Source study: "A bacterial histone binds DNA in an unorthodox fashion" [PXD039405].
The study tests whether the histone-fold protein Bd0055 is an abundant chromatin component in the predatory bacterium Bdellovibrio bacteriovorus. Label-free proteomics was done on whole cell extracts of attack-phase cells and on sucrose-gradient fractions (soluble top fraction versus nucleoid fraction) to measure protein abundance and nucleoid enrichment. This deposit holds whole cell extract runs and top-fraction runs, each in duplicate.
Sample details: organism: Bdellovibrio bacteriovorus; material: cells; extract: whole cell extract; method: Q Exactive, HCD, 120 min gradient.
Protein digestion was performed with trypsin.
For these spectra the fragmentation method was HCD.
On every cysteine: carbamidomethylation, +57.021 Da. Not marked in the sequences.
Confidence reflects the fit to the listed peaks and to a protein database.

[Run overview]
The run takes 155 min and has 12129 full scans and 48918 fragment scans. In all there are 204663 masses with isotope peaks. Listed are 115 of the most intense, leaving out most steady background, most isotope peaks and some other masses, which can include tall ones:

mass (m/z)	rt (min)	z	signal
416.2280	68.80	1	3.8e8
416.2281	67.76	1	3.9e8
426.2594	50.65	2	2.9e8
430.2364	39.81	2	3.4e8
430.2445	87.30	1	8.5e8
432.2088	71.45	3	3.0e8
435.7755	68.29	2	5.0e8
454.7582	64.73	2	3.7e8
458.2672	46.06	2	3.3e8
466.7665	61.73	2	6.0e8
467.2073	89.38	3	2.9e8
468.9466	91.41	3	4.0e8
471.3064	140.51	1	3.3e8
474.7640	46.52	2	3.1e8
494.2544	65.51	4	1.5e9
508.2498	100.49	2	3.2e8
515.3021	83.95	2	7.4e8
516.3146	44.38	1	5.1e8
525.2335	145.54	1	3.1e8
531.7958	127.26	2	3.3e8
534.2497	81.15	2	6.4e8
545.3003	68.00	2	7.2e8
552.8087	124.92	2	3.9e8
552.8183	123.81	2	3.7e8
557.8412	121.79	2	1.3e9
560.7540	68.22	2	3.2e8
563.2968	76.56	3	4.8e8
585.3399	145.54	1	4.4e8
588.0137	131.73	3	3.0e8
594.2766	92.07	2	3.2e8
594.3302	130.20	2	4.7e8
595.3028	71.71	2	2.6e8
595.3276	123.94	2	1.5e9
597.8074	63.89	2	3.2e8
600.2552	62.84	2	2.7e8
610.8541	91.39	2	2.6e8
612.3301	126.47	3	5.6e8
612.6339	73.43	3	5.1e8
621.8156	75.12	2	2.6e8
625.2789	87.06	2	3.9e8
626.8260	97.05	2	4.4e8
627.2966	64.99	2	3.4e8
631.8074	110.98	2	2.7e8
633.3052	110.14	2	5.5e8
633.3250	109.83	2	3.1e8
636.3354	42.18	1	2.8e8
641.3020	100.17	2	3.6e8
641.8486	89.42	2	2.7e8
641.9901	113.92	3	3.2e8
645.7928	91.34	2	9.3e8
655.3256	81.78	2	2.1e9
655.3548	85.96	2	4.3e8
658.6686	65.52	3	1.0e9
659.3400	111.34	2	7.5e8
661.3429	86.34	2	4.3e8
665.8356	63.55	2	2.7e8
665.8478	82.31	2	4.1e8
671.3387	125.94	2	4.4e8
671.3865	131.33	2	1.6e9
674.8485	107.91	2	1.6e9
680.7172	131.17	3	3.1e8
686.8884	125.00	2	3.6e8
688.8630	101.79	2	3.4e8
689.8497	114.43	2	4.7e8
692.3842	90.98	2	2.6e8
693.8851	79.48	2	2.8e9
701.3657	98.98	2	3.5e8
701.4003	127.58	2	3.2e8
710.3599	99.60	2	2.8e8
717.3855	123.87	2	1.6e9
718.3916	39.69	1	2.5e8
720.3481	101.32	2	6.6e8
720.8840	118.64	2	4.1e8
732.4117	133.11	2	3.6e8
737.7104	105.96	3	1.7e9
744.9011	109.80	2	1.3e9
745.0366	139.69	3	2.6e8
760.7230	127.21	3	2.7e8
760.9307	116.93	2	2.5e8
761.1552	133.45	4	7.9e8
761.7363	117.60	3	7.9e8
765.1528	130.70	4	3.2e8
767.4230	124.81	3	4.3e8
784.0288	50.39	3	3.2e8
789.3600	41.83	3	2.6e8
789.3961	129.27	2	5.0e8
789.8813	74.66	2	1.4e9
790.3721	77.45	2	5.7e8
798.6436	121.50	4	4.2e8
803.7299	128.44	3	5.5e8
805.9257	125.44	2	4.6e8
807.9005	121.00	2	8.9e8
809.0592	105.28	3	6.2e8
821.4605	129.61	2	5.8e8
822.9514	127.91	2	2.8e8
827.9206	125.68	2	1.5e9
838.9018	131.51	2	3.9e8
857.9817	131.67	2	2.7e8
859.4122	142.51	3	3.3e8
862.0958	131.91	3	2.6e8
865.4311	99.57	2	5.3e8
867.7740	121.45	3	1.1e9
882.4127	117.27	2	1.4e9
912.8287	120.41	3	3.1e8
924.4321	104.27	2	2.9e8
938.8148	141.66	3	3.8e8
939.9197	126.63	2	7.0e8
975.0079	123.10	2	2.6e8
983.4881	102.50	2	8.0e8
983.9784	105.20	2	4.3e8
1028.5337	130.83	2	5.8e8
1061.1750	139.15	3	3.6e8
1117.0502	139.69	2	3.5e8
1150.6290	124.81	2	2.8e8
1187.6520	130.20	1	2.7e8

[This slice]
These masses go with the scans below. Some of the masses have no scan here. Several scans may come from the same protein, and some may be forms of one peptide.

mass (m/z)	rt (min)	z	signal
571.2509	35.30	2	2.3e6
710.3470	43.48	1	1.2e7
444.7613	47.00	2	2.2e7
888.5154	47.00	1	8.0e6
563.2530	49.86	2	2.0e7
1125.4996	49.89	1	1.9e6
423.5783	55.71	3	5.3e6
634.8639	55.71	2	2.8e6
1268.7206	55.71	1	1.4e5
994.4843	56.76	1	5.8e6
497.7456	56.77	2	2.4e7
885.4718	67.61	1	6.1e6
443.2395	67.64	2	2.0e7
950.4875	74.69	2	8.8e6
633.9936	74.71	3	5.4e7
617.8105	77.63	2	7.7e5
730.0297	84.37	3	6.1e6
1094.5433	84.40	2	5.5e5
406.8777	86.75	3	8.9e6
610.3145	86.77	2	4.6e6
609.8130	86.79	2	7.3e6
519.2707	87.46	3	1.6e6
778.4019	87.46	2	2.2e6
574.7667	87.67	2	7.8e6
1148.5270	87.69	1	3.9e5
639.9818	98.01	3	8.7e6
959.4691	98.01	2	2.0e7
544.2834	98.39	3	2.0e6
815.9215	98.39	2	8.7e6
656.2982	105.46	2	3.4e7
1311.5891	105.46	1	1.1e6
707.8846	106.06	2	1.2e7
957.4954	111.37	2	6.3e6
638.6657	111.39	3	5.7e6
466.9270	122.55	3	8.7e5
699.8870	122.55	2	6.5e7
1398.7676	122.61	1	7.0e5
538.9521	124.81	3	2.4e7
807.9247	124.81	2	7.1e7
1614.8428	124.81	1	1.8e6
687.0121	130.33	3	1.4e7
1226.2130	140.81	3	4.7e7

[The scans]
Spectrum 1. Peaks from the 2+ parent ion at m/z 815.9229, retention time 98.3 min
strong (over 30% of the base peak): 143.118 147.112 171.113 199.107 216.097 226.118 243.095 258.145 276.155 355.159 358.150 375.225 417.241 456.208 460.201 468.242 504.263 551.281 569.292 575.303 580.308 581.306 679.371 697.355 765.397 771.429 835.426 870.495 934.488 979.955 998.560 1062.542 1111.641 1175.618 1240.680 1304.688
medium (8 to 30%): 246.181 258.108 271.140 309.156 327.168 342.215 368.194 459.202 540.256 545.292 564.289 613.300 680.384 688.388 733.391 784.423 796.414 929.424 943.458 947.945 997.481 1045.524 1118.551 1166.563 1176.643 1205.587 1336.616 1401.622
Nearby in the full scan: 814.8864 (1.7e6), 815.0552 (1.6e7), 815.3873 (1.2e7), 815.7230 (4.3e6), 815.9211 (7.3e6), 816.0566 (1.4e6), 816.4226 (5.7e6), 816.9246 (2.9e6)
Possible identities:
1. TPQELQVM[+15.9949]IAEVEK (secure)
From: Protein translocase subunit SecD (secD, Q6MKZ2)
Annotated peaks: 147.112 is y1 | 171.113 is a2 | 199.107 is b2 | 226.118 is internal PQ | 258.108 is internal QE | 258.145 is y2-H2O | 276.155 is y2 | 309.156 is b3-H2O | 327.168 is b3 | 355.159 is internal PQE | 375.225 is y3 | 456.208 is b4 | 468.242 is internal PQEL | 504.263 is y4 | 551.281 is b5-H2O | 569.292 is b5 | 575.303 is y5 | 688.388 is y6 | 697.355 is b6 | 765.397 is y13²⁺ | 771.429 is y7-CH4SO | 796.414 is b7 | 835.426 is y7 | 870.495 is y8-CH4SO | 934.488 is y8 | 943.458 is b8 | 1045.524 is y9-NH3 | 1062.542 is y9 | 1111.641 is y10-CH4SO | 1175.618 is y10 | 1240.680 is y11-CH4SO | 1304.688 is y11

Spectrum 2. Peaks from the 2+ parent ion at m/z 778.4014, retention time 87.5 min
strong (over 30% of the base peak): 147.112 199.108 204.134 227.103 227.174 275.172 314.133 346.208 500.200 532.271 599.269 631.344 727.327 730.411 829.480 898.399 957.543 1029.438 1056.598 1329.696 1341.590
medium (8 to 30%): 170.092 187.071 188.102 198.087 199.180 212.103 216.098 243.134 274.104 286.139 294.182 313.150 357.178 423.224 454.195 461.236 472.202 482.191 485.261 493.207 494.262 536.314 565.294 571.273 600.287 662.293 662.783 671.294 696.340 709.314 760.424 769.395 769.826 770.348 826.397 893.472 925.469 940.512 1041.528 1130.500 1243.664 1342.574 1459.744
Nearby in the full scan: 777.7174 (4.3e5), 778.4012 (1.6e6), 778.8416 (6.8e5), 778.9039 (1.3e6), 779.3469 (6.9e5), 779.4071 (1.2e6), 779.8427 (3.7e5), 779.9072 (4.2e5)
Possible identities:
1. PESGEVQVVVADAAGK (secure)
From: Protein translocase subunit SecD (secD, Q6MKZ2)
Annotated peaks: 147.112 is y1 | 187.071 is internal GE | 199.108 is a2 | 204.134 is y2 | 227.103 is b2 | 274.104 is internal ESG | 275.172 is y3 | 286.139 is a3 | 314.133 is b3 | 346.208 is y4 | 357.178 is internal EVQ | 461.236 is y5 | 472.202 is a5 | 482.191 is b5-H2O | 500.200 is b5 | 532.271 is y6 | 571.273 is a6 | 599.269 is b6 | 631.344 is y7 | 709.314 is b7-H2O | 727.327 is b7 | 730.411 is y8 | 769.395 is parent-H2O²⁺ | 826.397 is b8 | 829.480 is y9 | 925.469 is b9 | 940.512 is y10-NH3 | 957.543 is y10 | 1056.598 is y11 | 1329.696 is y14

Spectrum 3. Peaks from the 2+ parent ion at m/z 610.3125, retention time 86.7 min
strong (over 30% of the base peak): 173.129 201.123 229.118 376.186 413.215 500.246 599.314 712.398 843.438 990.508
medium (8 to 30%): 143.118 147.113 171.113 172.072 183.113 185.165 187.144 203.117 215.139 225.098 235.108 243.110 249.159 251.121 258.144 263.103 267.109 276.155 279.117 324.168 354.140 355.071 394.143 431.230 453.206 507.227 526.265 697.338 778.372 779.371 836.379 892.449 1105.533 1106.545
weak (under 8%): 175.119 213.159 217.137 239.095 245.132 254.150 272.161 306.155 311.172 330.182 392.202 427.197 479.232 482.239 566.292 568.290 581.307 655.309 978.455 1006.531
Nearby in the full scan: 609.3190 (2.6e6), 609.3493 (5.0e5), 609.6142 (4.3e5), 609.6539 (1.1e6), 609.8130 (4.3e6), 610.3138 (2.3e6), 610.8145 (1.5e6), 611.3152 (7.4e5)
Possible identities:
1. LDFMIVSHEK as its M+1 isotope (secure)
From: Protein translocase subunit SecD (secD, Q6MKZ2)
Annotated peaks: 147.113 is y1 | 185.165 is internal IV-CO | 201.123 is a2 | 213.159 is internal IV | 217.137 is internal MI-CO | 225.098 is internal SH | 229.118 is b2 | 235.108 is internal DF-CO | 245.132 is internal MI | 251.121 is internal FM-CO | 258.144 is y2-H2O | 263.103 is internal DF | 267.109 is internal HE | 276.155 is y2 | 279.117 is internal FM | 306.155 is internal VSH-H2O | 324.168 is internal VSH | 354.140 is internal SHE | 376.186 is b3 | 392.202 is internal FMI | 394.143 is internal DFM | 413.215 is y3 | 431.230 is internal MIVS | 453.206 is internal VSHE | 479.232 is a4 | 482.239 is y4-H2O | 500.246 is y4 | 507.227 is b4 | 581.307 is y5-H2O | 599.314 is y5 | 712.398 is y6 | 843.438 is y7 | 990.508 is y8 | 1105.533 is y9 | 1106.545 is y9 isotope

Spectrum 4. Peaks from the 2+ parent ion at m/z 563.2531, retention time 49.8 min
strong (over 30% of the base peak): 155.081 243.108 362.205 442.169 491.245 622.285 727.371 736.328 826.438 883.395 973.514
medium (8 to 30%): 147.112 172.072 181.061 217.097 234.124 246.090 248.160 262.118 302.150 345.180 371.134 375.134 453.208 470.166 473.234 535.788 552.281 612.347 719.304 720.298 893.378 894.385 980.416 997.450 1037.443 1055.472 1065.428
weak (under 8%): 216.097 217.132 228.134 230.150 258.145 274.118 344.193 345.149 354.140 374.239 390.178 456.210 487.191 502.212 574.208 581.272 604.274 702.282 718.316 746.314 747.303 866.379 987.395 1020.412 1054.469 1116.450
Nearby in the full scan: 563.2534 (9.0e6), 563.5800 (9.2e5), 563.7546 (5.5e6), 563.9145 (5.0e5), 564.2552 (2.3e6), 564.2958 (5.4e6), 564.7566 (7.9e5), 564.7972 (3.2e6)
Possible identities:
1. AGNFNMENTK (secure)
From: Protein translocase subunit SecD (secD, Q6MKZ2)
Annotated peaks: 147.112 is y1 | 172.072 is internal GN | 216.097 is internal NT | 230.150 is y2-H2O | 234.124 is internal NF-CO | 243.108 is b3 | 246.090 is internal NM | 248.160 is y2 | 262.118 is internal NF | 344.193 is y3-H2O | 345.180 is y3-NH3 | 362.205 is y3 | 375.134 is internal NME | 390.178 is b4 | 473.234 is y4-H2O | 487.191 is b5-NH3 | 491.245 is y4 | 604.274 is y5-H2O | 622.285 is y5 | 718.316 is y6-H2O | 719.304 is y6-NH3 | 736.328 is y6 | 883.395 is y7 | 980.416 is y8-NH3 | 1037.443 is y9-NH3 | 1054.469 is y9

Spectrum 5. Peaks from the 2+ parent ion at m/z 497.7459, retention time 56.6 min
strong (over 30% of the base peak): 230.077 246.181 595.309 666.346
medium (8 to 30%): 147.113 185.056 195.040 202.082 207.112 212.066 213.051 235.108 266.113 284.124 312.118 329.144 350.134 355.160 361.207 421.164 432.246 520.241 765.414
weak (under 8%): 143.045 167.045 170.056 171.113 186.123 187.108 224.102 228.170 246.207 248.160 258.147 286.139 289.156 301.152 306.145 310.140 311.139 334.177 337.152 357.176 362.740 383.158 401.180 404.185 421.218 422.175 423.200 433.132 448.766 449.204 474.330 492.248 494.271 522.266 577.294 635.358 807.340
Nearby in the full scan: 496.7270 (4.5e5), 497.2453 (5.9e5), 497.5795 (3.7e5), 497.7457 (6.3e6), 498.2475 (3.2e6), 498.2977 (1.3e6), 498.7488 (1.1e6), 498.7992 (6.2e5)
Possible identities:
1. DNVAYADVK (secure)
From: Protein translocase subunit SecD (secD, Q6MKZ2)
Annotated peaks: 147.113 is y1 | 171.113 is internal VA | 202.082 is a2 | 207.112 is internal AY-CO | 212.066 is b2-H2O | 213.051 is b2-NH3 | 228.170 is y2-H2O | 230.077 is b2 | 235.108 is internal AY | 246.181 is y2 | 286.139 is internal ADV | 289.156 is y5-H2O²⁺ | 301.152 is a3 | 306.145 is internal AYA | 312.118 is b3-NH3 | 329.144 is b3 | 334.177 is internal VAY | 350.134 is internal YAD | 361.207 is y3 | 383.158 is b4-NH3 | 432.246 is y4 | 449.204 is internal YADV | 577.294 is y5-H2O | 595.309 is y5 | 666.346 is y6 | 765.414 is y7

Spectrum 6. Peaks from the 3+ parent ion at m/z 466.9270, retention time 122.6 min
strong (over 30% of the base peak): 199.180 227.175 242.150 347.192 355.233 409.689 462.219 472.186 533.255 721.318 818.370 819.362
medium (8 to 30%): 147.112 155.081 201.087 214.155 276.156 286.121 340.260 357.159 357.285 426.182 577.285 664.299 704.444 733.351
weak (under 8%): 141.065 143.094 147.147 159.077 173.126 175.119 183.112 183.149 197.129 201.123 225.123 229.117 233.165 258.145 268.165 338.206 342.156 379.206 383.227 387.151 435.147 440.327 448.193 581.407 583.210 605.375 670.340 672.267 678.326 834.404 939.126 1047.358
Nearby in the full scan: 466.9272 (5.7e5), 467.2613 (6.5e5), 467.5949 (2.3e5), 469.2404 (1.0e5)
Possible identities:
1. ILIQLPGMADAEK (secure)
From: Protein translocase subunit SecD (secD, Q6MKZ2)
Annotated peaks: 147.112 is y1 | 155.081 is internal PG | 199.180 is a2 | 201.087 is internal AE | 214.155 is internal IQ-CO | 227.175 is b2 | 242.150 is internal IQ | 258.145 is y2-H2O | 268.165 is internal LPG | 276.156 is y2 | 286.121 is internal PGM | 340.260 is b3 | 347.192 is y3 | 355.233 is internal LIQ | 357.159 is internal PGMA | 387.151 is internal ADAE | 409.689 is y8²⁺ | 462.219 is y4 | 472.186 is internal PGMAD | 533.255 is y5 | 581.407 is b5 | 664.299 is y6 | 721.318 is y7 | 818.370 is y8

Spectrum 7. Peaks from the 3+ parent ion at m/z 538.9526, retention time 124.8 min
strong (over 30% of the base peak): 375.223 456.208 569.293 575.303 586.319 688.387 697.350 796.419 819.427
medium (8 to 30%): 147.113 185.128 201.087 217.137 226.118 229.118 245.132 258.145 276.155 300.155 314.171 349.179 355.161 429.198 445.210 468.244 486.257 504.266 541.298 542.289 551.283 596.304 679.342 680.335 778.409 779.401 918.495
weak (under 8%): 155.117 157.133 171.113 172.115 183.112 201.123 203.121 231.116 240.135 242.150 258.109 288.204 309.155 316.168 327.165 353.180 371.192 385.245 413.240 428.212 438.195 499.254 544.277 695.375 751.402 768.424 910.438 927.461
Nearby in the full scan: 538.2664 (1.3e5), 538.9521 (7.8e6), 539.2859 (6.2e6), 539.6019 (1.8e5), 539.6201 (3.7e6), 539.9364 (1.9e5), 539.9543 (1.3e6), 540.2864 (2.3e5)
Against scan 1, this peptide measures about 16.00 Da lighter. Recurring here: that scan's b6, b7, y1, y2, y3, y4, y5 and y6. Shifted by that mass: scan 1's b8 to 927.461, y7 to 819.427, y8 to 918.495.
Possible identities:
1. TPQELQVMIAEVEK (secure)
From: Protein translocase subunit SecD (secD, Q6MKZ2)
Annotated peaks: 147.113 is y1 | 157.133 is internal IA-CO | 171.113 is a2 | 185.128 is internal IA | 201.087 is internal AE | 201.123 is internal EV-CO | 203.121 is internal VM-CO | 217.137 is internal MI-CO | 226.118 is internal PQ | 229.118 is internal EV | 231.116 is internal VM | 242.150 is internal LQ | 245.132 is internal MI | 258.109 is internal QE | 258.145 is y2-H2O | 276.155 is y2 | 300.155 is internal AEV | 309.155 is b3-H2O | 314.171 is internal IAE | 316.168 is internal MIA | 327.165 is b3 | 353.180 is internal QEL-H2O | 355.161 is internal PQE | 371.192 is internal QEL | 375.223 is y3 | 413.240 is internal IAEV | 428.212 is a4 | 429.198 is internal AEVE | 438.195 is b4-H2O | 445.210 is internal MIAE | 456.208 is b4 | 468.244 is internal PQEL | 486.257 is y4-H2O | 499.254 is internal QELQ | 504.266 is y4 | 541.298 is a5 | 551.283 is b5-H2O | 569.293 is b5 | 575.303 is y5 | 596.304 is internal PQELQ | 679.342 is b6-H2O | 688.387 is y6 | 695.375 is internal PQELQV | 697.350 is b6 | 768.424 is a7 | 778.409 is b7-H2O | 796.419 is b7 | 819.427 is y7 | 910.438 is b8-NH3 | 918.495 is y8 | 927.461 is b8

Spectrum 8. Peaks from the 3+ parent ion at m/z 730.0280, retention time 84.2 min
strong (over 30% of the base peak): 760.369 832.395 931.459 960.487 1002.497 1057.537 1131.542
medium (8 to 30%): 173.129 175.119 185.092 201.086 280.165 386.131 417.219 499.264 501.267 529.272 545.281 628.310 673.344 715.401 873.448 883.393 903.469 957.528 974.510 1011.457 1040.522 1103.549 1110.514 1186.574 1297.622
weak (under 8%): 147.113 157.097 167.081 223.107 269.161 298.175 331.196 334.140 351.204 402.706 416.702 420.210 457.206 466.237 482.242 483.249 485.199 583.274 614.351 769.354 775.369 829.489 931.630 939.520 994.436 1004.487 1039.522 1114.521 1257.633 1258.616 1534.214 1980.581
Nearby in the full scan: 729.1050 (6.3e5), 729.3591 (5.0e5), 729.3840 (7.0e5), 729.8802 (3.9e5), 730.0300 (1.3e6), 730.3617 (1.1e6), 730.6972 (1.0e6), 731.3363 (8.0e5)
Possible identities:
1. NRIDEFGVAEPSISQQGANR (secure)
From: Protein translocase subunit SecD (secD, Q6MKZ2)
Annotated peaks: 157.097 is internal GV | 167.081 is internal PS-H2O | 175.119 is y1 | 185.092 is internal PS | 201.086 is internal AE | 280.165 is internal PSI-H2O | 298.175 is internal PSI | 334.140 is internal EFG | 416.702 is b7²⁺ | 417.219 is y4 | 466.237 is b8²⁺ | 482.242 is b4-NH3 | 499.264 is b4 | 529.272 is y10²⁺ | 545.281 is y5 | 628.310 is b5 | 673.344 is y6 | 760.369 is y7 | 775.369 is b6 | 832.395 is b7 | 873.448 is y8 | 903.469 is a8 | 931.459 is b8 | 960.487 is y9 | 974.510 is a9 | 1002.497 is b9 | 1039.522 is y10-H2O | 1040.522 is y10-NH3 | 1057.537 is y10 | 1103.549 is a10 | 1114.521 is b10-NH3 | 1131.542 is b10 | 1186.574 is y11 | 1257.633 is y12 | 1297.622 is b12-H2O
Likely also present: SGSGNVELTLPADAK (2+, m/z 729.88): 147.113 is y1 | 501.267 is y5 | 614.351 is y6 | 715.401 is y7 | 957.528 is y9

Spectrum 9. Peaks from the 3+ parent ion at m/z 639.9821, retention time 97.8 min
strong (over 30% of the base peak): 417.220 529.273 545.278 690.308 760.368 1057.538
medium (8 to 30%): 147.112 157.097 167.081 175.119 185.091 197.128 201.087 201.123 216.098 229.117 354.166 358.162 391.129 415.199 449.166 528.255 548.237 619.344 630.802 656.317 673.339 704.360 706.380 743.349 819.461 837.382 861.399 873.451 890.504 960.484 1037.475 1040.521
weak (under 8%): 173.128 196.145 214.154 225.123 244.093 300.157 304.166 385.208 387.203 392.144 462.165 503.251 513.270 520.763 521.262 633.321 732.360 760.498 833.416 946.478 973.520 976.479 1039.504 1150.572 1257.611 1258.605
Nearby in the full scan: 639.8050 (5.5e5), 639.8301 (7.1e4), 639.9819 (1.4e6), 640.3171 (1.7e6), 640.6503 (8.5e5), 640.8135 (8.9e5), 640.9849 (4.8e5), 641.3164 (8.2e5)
Compared with scan 8, this peptide measures about 270.14 Da lighter. Recurring here: scan 8's y5, y6, y7, y8, y9, y10, y10²⁺ and y12. Shifted by that mass: that scan's b5 to 358.162 (b3 here), b9 to 732.360 (b7 here), b10 to 861.399 (b8 here).
Possible identities:
1. IDEFGVAEPSISQQGANR (secure)
From: Protein translocase subunit SecD (secD, Q6MKZ2)
Annotated peaks: 157.097 is internal GV | 167.081 is internal PS-H2O | 175.119 is y1 | 185.091 is internal PS | 201.087 is internal AE | 201.123 is a2 | 216.098 is internal SQ | 229.117 is b2 | 300.157 is internal VAE | 304.166 is internal FGV | 358.162 is b3 | 385.208 is internal PSIS | 392.144 is internal DEF | 417.220 is y4 | 449.166 is internal DEFG | 513.270 is internal PSISQ | 520.763 is y10-NH3²⁺ | 521.262 is y10-NH3²⁺ isotope | 528.255 is y5-NH3 | 529.273 is y10²⁺ | 545.278 is y5 | 656.317 is y6-NH3 | 673.339 is y6 | 704.360 is a7 | 732.360 is b7 | 743.349 is y7-NH3 | 760.368 is y7 | 861.399 is b8 | 873.451 is y8 | 960.484 is y9 | 1057.538 is y10 | 1257.611 is y12 | 1258.605 is y12 isotope
Likely also present: NEM[+15.9949]ALSPDFIK (2+, m/z 640.81): 147.112 is y1 | 244.093 is b2 | 391.129 is b3 | 462.165 is b4 | 619.344 is y5 | 706.380 is y6 | 819.461 is y7 | 890.504 is y8

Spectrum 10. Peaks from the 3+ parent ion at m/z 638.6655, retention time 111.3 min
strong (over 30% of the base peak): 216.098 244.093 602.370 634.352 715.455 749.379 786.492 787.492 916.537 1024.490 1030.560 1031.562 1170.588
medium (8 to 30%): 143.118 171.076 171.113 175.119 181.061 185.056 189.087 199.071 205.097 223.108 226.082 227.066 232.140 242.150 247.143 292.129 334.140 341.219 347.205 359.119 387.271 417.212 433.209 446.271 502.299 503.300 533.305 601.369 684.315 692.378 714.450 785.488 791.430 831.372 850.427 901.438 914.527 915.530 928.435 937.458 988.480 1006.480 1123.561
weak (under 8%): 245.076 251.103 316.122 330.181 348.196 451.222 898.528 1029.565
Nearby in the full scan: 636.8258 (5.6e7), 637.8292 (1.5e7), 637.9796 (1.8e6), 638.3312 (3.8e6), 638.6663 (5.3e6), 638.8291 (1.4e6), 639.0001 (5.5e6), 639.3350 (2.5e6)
Possible identities:
1. YSTVLQVVSSTDTSVTAR (secure)
From: Protein translocase subunit SecD (secD, Q6MKZ2)
Annotated peaks: 175.119 is y1 | 223.108 is a2 | 251.103 is b2 | 330.181 is y3-NH3 | 334.140 is b3-H2O | 341.219 is internal VLQ | 347.205 is y3 | 433.209 is b4-H2O | 446.271 is y4 | 451.222 is b4 | 533.305 is y5 | 634.352 is y6 | 749.379 is y7 | 791.430 is b7 | 850.427 is y8 | 937.458 is y9 | 1006.480 is y10-H2O | 1024.490 is y10 | 1123.561 is y11

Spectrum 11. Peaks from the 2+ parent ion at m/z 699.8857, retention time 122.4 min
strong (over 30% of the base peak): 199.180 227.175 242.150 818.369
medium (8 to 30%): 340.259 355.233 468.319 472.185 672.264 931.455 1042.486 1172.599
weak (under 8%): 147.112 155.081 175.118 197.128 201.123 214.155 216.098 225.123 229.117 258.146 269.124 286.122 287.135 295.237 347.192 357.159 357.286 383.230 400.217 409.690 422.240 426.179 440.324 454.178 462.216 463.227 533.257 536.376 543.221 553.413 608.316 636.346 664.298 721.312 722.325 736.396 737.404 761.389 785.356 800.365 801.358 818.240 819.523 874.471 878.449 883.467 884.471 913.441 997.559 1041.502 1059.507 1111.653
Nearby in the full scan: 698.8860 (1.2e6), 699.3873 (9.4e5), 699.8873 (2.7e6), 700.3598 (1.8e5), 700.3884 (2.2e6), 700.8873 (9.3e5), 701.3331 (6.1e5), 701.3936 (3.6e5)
The same neutral mass as scan 6, in a different charge state and at about the same time. Recurring here: that scan's y1, y3, y4, y5, y6, y7, y8 and y8²⁺.
Possible identities:
1. ILIQLPGMADAEK (secure)
From: Protein translocase subunit SecD (secD, Q6MKZ2)
Annotated peaks: 147.112 is y1 | 155.081 is internal PG | 199.180 is a2 | 214.155 is internal IQ-CO | 227.175 is b2 | 242.150 is internal IQ | 258.146 is y2-H2O | 286.122 is internal PGM | 340.259 is b3 | 347.192 is y3 | 355.233 is internal LIQ | 357.159 is internal PGMA | 409.690 is y8²⁺ | 440.324 is a4 | 462.216 is y4 | 468.319 is b4 | 472.185 is internal PGMAD | 533.257 is y5 | 543.221 is internal PGMADA | 664.298 is y6 | 721.312 is y7 | 800.365 is y8-H2O | 801.358 is y8-NH3 | 818.369 is y8 | 913.441 is y9-H2O | 931.455 is y9 | 1041.502 is y10-H2O | 1042.486 is y10-NH3 | 1059.507 is y10 | 1172.599 is y11

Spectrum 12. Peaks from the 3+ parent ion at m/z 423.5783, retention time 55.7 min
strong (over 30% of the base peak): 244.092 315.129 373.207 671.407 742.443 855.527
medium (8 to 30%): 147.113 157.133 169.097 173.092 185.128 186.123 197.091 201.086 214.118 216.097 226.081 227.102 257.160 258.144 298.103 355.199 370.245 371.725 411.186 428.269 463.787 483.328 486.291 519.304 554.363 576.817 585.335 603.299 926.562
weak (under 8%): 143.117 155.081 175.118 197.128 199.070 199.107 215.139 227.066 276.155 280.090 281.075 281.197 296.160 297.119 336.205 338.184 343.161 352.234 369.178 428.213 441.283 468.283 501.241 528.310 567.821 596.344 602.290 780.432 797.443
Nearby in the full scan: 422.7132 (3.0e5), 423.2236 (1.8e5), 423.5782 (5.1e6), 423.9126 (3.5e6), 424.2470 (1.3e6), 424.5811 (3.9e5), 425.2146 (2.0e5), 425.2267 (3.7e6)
Possible identities:
1. VNEALAGKLPEK (secure)
From: Protein translocase subunit SecD (secD, Q6MKZ2)
Annotated peaks: 147.113 is y1 | 157.133 is internal AL-CO | 173.092 is internal EA-CO | 185.128 is internal AL | 186.123 is a2 | 197.091 is b2-NH3 | 199.107 is internal PE-CO | 201.086 is internal EA | 214.118 is b2 | 216.097 is internal NE-CO | 226.081 is internal NE-H2O | 227.102 is internal PE | 244.092 is internal NE | 257.160 is internal AGK | 258.144 is y2-H2O | 276.155 is y2 | 297.119 is internal NEA-H2O | 315.129 is internal NEA | 336.205 is y6²⁺ | 343.161 is b3 | 355.199 is y3-H2O | 370.245 is internal LAGK | 371.725 is y7²⁺ | 373.207 is y3 | 428.213 is internal NEAL | 428.269 is y8²⁺ | 463.787 is y9²⁺ | 468.283 is y4-H2O | 486.291 is y4 | 519.304 is y10-H2O²⁺ | 528.310 is y10²⁺ | 576.817 is y11-NH3²⁺ | 671.407 is y6 | 742.443 is y7 | 855.527 is y8 | 926.562 is y9

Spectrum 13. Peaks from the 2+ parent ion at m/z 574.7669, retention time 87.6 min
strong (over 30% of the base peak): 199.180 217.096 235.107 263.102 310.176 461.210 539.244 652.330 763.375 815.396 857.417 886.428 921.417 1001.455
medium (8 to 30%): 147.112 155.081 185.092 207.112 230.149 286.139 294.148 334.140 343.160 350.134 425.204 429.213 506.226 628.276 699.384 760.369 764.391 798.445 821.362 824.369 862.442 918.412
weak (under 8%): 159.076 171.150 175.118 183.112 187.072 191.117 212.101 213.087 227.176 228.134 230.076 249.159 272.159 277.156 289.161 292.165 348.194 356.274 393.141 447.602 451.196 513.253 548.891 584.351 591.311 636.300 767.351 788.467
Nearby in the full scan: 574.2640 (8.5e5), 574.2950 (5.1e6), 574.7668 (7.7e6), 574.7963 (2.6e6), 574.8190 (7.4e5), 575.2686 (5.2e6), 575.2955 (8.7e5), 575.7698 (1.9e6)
Possible identities:
1. FDAYLNDYK (secure)
From: Protein translocase subunit SecD (secD, Q6MKZ2)
Annotated peaks: 147.112 is y1 | 159.076 is internal DA-CO | 187.072 is internal DA | 228.134 is internal LN | 230.076 is internal ND | 235.107 is a2 | 249.159 is internal YL-CO | 263.102 is b2 | 277.156 is internal YL | 292.165 is y2-H2O | 310.176 is y2 | 334.140 is b3 | 343.160 is internal LND | 348.194 is internal AYL | 350.134 is internal DAY | 393.141 is internal NDY | 425.204 is y3 | 506.226 is internal YLND | 539.244 is y4 | 652.330 is y5 | 815.396 is y6 | 886.428 is y7 | 1001.455 is y8

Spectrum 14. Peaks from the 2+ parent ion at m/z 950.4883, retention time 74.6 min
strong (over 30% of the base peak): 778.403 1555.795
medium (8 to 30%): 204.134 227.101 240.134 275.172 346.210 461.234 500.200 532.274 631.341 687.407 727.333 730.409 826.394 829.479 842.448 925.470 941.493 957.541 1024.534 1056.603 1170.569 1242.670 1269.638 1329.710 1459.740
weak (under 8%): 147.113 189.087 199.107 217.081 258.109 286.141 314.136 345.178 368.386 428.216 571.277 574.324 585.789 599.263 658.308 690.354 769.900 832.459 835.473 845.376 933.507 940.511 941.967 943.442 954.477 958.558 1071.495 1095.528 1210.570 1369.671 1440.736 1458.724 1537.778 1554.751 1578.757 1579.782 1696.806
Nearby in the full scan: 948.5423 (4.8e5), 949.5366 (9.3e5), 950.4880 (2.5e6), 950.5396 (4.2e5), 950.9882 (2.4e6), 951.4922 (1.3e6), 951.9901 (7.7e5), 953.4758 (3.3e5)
Against scan 2, the neutral mass is about 344.17 Da heavier. The peaks in common include that scan's y5, y6, y7, y8, y9, y10, y11 and y14. Shifted by that mass: that scan's b2 to 571.277 (b5 here), b3 to 658.308 (b6 here), b6 to 943.442 (b9 here), b7 to 1071.495 (b10 here), b8 to 1170.569 (b11 here).
Possible identities:
1. SEKPESGEVQVVVADAAGK (secure)
From: Protein translocase subunit SecD (secD, Q6MKZ2)
Annotated peaks: 147.113 is y1 | 189.087 is a2 | 199.107 is internal PE-CO | 204.134 is y2 | 217.081 is b2 | 227.101 is internal PE | 258.109 is internal ADA | 275.172 is y3 | 286.141 is internal GEV | 314.136 is internal PES | 345.178 is b3 | 346.210 is y4 | 461.234 is y5 | 500.200 is internal PESGE | 532.274 is y6 | 571.277 is b5 | 585.789 is b11²⁺ | 631.341 is y7 | 658.308 is b6 | 730.409 is y8 | 769.900 is y16-NH3²⁺ | 778.403 is y16²⁺ | 829.479 is y9 | 842.448 is y17²⁺ | 940.511 is y10-NH3 | 941.493 is parent-H2O²⁺ | 941.967 is parent-NH3²⁺ | 943.442 is b9 | 957.541 is y10 | 1056.603 is y11 | 1071.495 is b10 | 1170.569 is b11 | 1242.670 is y13 | 1269.638 is b12 | 1329.710 is y14 | 1440.736 is y15-H2O | 1458.724 is y15 | 1537.778 is y16-H2O | 1554.751 is b15 | 1555.795 is y16 | 1696.806 is b17

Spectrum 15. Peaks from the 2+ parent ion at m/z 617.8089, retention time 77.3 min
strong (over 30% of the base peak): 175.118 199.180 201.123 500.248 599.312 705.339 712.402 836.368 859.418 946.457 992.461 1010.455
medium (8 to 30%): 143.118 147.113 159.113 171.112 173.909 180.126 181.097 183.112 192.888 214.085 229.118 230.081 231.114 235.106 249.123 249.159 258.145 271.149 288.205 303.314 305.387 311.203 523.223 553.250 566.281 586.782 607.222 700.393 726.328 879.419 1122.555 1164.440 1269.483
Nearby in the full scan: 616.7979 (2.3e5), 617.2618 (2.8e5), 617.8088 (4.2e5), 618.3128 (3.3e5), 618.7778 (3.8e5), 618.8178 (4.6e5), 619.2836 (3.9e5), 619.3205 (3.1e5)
Possible identities:
1. LDFM[+15.9949]IVSHEK (secure)
From: Protein translocase subunit SecD (secD, Q6MKZ2)
Annotated peaks: 147.113 is y1 | 201.123 is a2 | 229.118 is b2 | 258.145 is y2-H2O | 500.248 is y4 | 523.223 is b4 | 599.312 is y5 | 712.402 is y6 | 859.418 is y7

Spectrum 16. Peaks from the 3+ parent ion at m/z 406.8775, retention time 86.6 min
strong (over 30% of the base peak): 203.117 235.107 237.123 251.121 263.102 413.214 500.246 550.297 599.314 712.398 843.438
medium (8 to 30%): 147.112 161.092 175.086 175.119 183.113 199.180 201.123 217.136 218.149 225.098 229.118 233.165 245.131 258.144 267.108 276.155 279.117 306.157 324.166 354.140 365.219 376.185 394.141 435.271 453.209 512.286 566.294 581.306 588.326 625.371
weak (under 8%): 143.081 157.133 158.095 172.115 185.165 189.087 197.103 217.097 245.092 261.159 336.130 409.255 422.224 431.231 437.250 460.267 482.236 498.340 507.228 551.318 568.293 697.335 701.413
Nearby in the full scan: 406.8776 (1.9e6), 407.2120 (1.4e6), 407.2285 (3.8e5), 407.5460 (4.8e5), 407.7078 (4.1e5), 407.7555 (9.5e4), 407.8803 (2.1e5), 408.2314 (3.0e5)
Relative to scan 15, the neutral mass is about 15.99 Da lighter. Recurring here: that scan's b2, y1, y4, y5 and y6. Shifted by that mass: scan 15's b4 to 507.228, y7 to 843.438.
Possible identities:
1. LDFMIVSHEK (secure)
From: Protein translocase subunit SecD (secD, Q6MKZ2)
Annotated peaks: 147.112 is y1 | 201.123 is a2 | 229.118 is b2 | 258.144 is y2-H2O | 276.155 is y2 | 306.157 is internal VSH-H2O | 324.166 is internal VSH | 336.130 is internal SHE-H2O | 354.140 is internal SHE | 376.185 is b3 | 394.141 is internal DFM | 413.214 is y3 | 422.224 is y7²⁺ | 431.231 is internal MIVS | 437.250 is internal IVSH | 453.209 is internal VSHE | 482.236 is y4-H2O | 500.246 is y4 | 507.228 is b4 | 581.306 is y5-H2O | 599.314 is y5 | 712.398 is y6 | 843.438 is y7

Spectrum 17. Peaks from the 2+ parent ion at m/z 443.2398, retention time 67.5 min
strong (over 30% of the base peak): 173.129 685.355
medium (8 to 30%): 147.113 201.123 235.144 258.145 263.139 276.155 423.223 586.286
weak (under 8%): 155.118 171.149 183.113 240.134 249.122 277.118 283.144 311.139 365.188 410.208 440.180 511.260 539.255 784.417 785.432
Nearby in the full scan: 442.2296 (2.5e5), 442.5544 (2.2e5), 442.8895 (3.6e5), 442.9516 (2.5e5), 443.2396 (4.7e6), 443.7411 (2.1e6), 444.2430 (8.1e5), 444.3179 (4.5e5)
Possible identities:
1. TVVYFEK (secure)
From: Protein translocase subunit SecD (secD, Q6MKZ2)
Annotated peaks: 147.113 is y1 | 173.129 is a2 | 183.113 is b2-H2O | 201.123 is b2 | 235.144 is internal VY-CO | 249.122 is internal FE-CO | 258.145 is y2-H2O | 263.139 is internal VY | 276.155 is y2 | 277.118 is internal FE | 283.144 is internal YF-CO | 311.139 is internal YF | 410.208 is internal VYF | 423.223 is y3 | 440.180 is internal YFE | 586.286 is y4 | 685.355 is y5 | 784.417 is y6

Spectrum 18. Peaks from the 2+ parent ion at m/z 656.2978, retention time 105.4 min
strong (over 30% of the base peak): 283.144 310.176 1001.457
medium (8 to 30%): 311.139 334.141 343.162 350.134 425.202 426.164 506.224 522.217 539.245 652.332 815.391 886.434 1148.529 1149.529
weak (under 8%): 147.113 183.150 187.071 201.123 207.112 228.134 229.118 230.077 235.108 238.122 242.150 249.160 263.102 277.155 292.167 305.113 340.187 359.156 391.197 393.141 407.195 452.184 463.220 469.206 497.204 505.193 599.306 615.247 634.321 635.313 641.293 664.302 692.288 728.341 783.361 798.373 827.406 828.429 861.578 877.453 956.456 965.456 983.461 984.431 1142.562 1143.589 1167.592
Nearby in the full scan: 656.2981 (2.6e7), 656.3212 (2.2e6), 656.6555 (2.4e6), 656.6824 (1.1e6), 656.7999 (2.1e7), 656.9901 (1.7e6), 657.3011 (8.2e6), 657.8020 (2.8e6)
Relative to scan 13, the neutral mass is about 163.06 Da heavier. The peaks in common include that scan's y1, y2, y3, y4, y5, y6, y7 and y8. Shifted by that mass: that scan's b2 to 426.164 (b3 here), b3 to 497.204 (b4 here).
Possible identities:
1. YFDAYLNDYK (secure)
From: Protein translocase subunit SecD (secD, Q6MKZ2)
Annotated peaks: 147.113 is y1 | 187.071 is internal DA | 207.112 is internal AY-CO | 228.134 is internal LN | 230.077 is internal ND | 235.108 is internal AY | 249.160 is internal YL-CO | 263.102 is internal FD | 277.155 is internal YL | 283.144 is a2 | 292.167 is y2-H2O | 310.176 is y2 | 311.139 is b2 | 334.141 is internal FDA | 343.162 is internal LND | 350.134 is internal DAY | 391.197 is internal YLN | 393.141 is internal NDY | 407.195 is y3-H2O | 425.202 is y3 | 426.164 is b3 | 463.220 is internal DAYL | 469.206 is a4 | 497.204 is b4 | 506.224 is internal YLND | 522.217 is y4-NH3 | 539.245 is y4 | 634.321 is y5-H2O | 652.332 is y5 | 798.373 is y6-NH3 | 815.391 is y6 | 886.434 is y7 | 984.431 is y8-NH3 | 1001.457 is y8 | 1148.529 is y9 | 1149.529 is y9 isotope

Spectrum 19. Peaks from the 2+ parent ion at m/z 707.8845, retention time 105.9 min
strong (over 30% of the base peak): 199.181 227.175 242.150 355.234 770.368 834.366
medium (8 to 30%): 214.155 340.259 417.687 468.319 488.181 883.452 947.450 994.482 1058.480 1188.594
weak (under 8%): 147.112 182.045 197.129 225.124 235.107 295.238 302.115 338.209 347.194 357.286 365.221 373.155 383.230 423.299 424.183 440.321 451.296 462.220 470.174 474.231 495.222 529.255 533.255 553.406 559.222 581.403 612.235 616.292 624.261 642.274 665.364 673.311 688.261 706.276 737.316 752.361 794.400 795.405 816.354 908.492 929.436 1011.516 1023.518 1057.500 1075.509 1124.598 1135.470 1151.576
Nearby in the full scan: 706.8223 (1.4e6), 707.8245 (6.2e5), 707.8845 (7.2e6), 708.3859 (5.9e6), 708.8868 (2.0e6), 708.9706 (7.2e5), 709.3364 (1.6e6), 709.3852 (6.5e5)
Compared with scan 6, this peptide measures about 16.00 Da heavier. Recurring here: that scan's b2, b3, b5, y1, y3, y4 and y5. Moved by the same mass, divided by the ion's charge: that scan's y7 to 737.316, y8 to 834.366, y8²⁺ to 417.687.
Possible identities:
1. ILIQLPGM[+15.9949]ADAEK (secure)
From: Protein translocase subunit SecD (secD, Q6MKZ2)
Annotated peaks: 147.112 is y1 | 199.181 is a2 | 214.155 is internal IQ-CO | 227.175 is b2 | 242.150 is internal IQ | 302.115 is internal PGM[+15.9949] | 340.259 is b3 | 347.194 is y3 | 355.234 is internal LIQ | 373.155 is internal PGM[+15.9949]A | 417.687 is y8²⁺ | 440.321 is a4 | 451.296 is b4-NH3 | 462.220 is y4 | 468.319 is b4 | 474.231 is y9²⁺ | 488.181 is internal PGM[+15.9949]AD | 529.255 is y10-H2O²⁺ | 533.255 is y5 | 553.406 is a5 | 559.222 is internal PGM[+15.9949]ADA | 581.403 is b5 | 616.292 is y6-CH4SO | 673.311 is y7-CH4SO | 737.316 is y7 | 770.368 is y8-CH4SO | 816.354 is y8-H2O | 834.366 is y8 | 883.452 is y9-CH4SO | 929.436 is y9-H2O | 947.450 is y9 | 1011.516 is y10-CH4SO | 1057.500 is y10-H2O | 1058.480 is y10-NH3 | 1075.509 is y10 | 1124.598 is y11-CH4SO | 1188.594 is y11

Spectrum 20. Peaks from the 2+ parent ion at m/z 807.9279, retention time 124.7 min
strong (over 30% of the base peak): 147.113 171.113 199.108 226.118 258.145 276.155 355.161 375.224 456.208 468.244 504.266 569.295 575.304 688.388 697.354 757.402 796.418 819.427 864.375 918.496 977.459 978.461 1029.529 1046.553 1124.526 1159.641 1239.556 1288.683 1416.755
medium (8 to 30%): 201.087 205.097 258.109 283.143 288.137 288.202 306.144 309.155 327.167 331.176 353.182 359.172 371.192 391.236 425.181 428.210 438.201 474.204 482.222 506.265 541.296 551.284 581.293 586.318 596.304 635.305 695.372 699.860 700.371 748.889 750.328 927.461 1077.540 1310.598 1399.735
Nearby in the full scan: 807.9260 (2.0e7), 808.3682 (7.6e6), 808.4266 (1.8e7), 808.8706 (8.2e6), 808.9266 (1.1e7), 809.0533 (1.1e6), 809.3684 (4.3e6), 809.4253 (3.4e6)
The same neutral mass as scan 7, in a different charge state and at about the same time. The peaks in common include that scan's y1, y2, y3, y4, y5, y6, y7 and y8.
Possible identities:
1. TPQELQVMIAEVEK (secure)
From: Protein translocase subunit SecD (secD, Q6MKZ2)
Annotated peaks: 147.113 is y1 | 171.113 is a2 | 199.108 is b2 | 201.087 is internal AE | 226.118 is internal PQ | 258.109 is internal QE | 258.145 is y2-H2O | 276.155 is y2 | 309.155 is b3-H2O | 327.167 is b3 | 353.182 is internal QEL-H2O | 355.161 is internal PQE | 359.172 is internal QVM | 371.192 is internal QEL | 375.224 is y3 | 438.201 is b4-H2O | 456.208 is b4 | 468.244 is internal PQEL | 504.266 is y4 | 541.296 is a5 | 551.284 is b5-H2O | 569.295 is b5 | 575.304 is y5 | 596.304 is internal PQELQ | 688.388 is y6 | 695.372 is internal PQELQV | 697.354 is b6 | 748.889 is y13-NH3²⁺ | 757.402 is y13²⁺ | 796.418 is b7 | 819.427 is y7 | 918.496 is y8 | 927.461 is b8 | 1029.529 is y9-NH3 | 1046.553 is y9 | 1159.641 is y10 | 1288.683 is y11 | 1416.755 is y12

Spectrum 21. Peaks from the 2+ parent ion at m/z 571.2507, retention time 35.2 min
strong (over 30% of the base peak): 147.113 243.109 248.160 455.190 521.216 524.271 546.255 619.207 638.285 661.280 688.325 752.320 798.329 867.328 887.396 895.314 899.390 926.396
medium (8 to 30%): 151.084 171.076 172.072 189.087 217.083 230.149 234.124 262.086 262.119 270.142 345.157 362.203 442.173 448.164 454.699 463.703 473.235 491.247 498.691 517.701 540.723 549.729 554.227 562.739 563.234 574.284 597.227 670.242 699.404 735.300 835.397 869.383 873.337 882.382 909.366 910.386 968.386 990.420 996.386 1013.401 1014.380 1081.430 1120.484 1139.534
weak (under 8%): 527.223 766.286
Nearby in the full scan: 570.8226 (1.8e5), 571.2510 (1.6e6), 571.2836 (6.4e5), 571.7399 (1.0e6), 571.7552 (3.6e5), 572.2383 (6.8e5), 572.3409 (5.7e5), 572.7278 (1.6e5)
Against scan 4, this peptide measures about 16.00 Da heavier. Recurring here: scan 4's b3, y1, y2, y3 and y4. Moved by the same mass: that scan's y5 to 638.285, y6 to 752.320, y7 to 899.390.
Possible identities:
1. AGNFNM[+15.9949]ENTK (secure)
From: Protein translocase subunit SecD (secD, Q6MKZ2)
Annotated peaks: 147.113 is y1 | 230.149 is y2-H2O | 243.109 is b3 | 248.160 is y2 | 362.203 is y3 | 473.235 is y4-H2O | 491.247 is y4 | 527.223 is y9-NH3²⁺ | 562.739 is parent-NH3²⁺ | 574.284 is y5-CH4SO | 638.285 is y5 | 688.325 is y6-CH4SO | 735.300 is y6-NH3 | 752.320 is y6 | 835.397 is y7-CH4SO | 899.390 is y7

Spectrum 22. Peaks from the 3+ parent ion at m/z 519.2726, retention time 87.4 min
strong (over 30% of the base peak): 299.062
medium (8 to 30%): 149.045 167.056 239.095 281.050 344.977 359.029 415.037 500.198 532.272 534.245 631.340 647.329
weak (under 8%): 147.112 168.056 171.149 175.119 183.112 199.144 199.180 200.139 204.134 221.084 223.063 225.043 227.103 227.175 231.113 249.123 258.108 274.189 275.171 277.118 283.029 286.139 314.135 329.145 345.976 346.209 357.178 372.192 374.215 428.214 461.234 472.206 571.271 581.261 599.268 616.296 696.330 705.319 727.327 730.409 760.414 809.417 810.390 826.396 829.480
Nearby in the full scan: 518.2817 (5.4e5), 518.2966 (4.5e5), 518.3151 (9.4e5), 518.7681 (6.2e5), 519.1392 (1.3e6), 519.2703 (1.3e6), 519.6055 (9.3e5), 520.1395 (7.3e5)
Same neutral mass as scan 2, at another charge and at about the same time. Shared peaks include scan 2's y2, y3, y4, y5, y6, y7, y8 and y9.
Possible identities:
1. PESGEVQVVVADAAGK (secure)
From: Protein translocase subunit SecD (secD, Q6MKZ2)
Annotated peaks: 147.112 is y1 | 204.134 is y2 | 227.103 is b2 | 258.108 is internal ADA | 275.171 is y3 | 286.139 is a3 | 314.135 is b3 | 329.145 is internal ADAA | 346.209 is y4 | 357.178 is internal EVQ | 461.234 is y5 | 472.206 is a5 | 500.198 is b5 | 532.272 is y6 | 571.271 is a6 | 581.261 is b6-H2O | 599.268 is b6 | 631.340 is y7 | 727.327 is b7 | 730.409 is y8 | 826.396 is b8 | 829.480 is y9

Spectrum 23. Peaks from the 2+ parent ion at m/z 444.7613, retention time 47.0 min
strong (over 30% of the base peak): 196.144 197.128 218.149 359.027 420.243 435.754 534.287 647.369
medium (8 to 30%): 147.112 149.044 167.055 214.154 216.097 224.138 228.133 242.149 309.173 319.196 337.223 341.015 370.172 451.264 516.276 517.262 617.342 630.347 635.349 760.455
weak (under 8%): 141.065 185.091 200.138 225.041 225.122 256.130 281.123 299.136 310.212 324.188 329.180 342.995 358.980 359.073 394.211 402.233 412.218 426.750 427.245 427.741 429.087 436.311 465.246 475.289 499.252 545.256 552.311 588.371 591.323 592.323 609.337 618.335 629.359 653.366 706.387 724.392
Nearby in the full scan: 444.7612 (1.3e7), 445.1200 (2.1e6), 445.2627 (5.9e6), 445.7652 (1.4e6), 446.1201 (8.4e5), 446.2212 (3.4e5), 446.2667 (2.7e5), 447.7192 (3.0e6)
Possible identities:
1. QLINTTAK (secure)
From: Protein translocase subunit SecD (secD, Q6MKZ2)
Annotated peaks: 147.112 is y1 | 200.138 is y2-H2O | 214.154 is a2 | 216.097 is internal NT | 218.149 is y2 | 224.138 is b2-H2O | 225.122 is b2-NH3 | 228.133 is internal IN | 242.149 is b2 | 319.196 is y3 | 324.188 is y6²⁺ | 329.180 is internal INT | 337.223 is b3-H2O | 402.233 is y4-H2O | 420.243 is y4 | 435.754 is parent-H2O²⁺ | 451.264 is b4-H2O | 516.276 is y5-H2O | 517.262 is y5-NH3 | 534.287 is y5 | 552.311 is b5-H2O | 629.359 is y6-H2O | 630.347 is y6-NH3 | 647.369 is y6 | 724.392 is b7-H2O | 760.455 is y7

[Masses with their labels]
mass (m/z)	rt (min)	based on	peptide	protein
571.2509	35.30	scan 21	AGNFNM[+15.9949]ENTK	secD
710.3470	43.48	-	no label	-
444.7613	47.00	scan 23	QLINTTAK	secD
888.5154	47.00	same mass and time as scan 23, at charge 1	QLINTTAK	secD
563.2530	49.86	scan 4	AGNFNMENTK	secD
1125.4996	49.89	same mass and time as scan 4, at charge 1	AGNFNMENTK	secD
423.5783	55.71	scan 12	VNEALAGKLPEK	secD
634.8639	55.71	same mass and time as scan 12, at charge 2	VNEALAGKLPEK	secD
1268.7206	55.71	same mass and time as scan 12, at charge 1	VNEALAGKLPEK	secD
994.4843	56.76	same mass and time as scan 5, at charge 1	DNVAYADVK	secD
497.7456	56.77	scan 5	DNVAYADVK	secD
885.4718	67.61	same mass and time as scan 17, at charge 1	TVVYFEK	secD
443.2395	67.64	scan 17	TVVYFEK	secD
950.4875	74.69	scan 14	SEKPESGEVQVVVADAAGK	secD
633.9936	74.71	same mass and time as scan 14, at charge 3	SEKPESGEVQVVVADAAGK	secD
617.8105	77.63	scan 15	LDFM[+15.9949]IVSHEK	secD
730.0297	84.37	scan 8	NRIDEFGVAEPSISQQGANR	secD
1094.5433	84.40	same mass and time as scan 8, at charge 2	NRIDEFGVAEPSISQQGANR	secD
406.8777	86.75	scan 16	LDFMIVSHEK	secD
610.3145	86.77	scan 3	LDFMIVSHEK as its M+1 isotope	secD
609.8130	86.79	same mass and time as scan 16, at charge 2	LDFMIVSHEK	secD
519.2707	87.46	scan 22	PESGEVQVVVADAAGK	secD
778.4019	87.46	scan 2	PESGEVQVVVADAAGK	secD
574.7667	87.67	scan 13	FDAYLNDYK	secD
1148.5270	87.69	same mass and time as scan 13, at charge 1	FDAYLNDYK	secD
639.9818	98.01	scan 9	IDEFGVAEPSISQQGANR	secD
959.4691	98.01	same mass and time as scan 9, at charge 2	IDEFGVAEPSISQQGANR	secD
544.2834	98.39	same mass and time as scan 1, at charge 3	TPQELQVM[+15.9949]IAEVEK	secD
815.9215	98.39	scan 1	TPQELQVM[+15.9949]IAEVEK	secD
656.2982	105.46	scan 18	YFDAYLNDYK	secD
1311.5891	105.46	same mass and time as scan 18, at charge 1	YFDAYLNDYK	secD
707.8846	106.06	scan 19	ILIQLPGM[+15.9949]ADAEK	secD
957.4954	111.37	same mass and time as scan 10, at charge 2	YSTVLQVVSSTDTSVTAR	secD
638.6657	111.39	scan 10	YSTVLQVVSSTDTSVTAR	secD
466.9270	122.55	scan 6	ILIQLPGMADAEK	secD
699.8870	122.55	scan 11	ILIQLPGMADAEK	secD
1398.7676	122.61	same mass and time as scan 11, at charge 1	ILIQLPGMADAEK	secD
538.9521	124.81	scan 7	TPQELQVMIAEVEK	secD
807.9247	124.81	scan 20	TPQELQVMIAEVEK	secD
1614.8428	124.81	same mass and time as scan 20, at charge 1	TPQELQVMIAEVEK	secD
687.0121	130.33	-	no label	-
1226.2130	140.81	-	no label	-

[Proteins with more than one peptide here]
- Scans 1, 2, 3, 4, 5, 6, 7, 8, 9, 10, 11, 12, 13, 14, 15, 16, 17, 18, 19, 20, 21, 22 and 23: 15 peptides of Protein translocase subunit SecD (secD, Q6MKZ2). These scans cover residues 81-108, 119-146, 159-191, 194-235 and 243-261 of its 564 residues.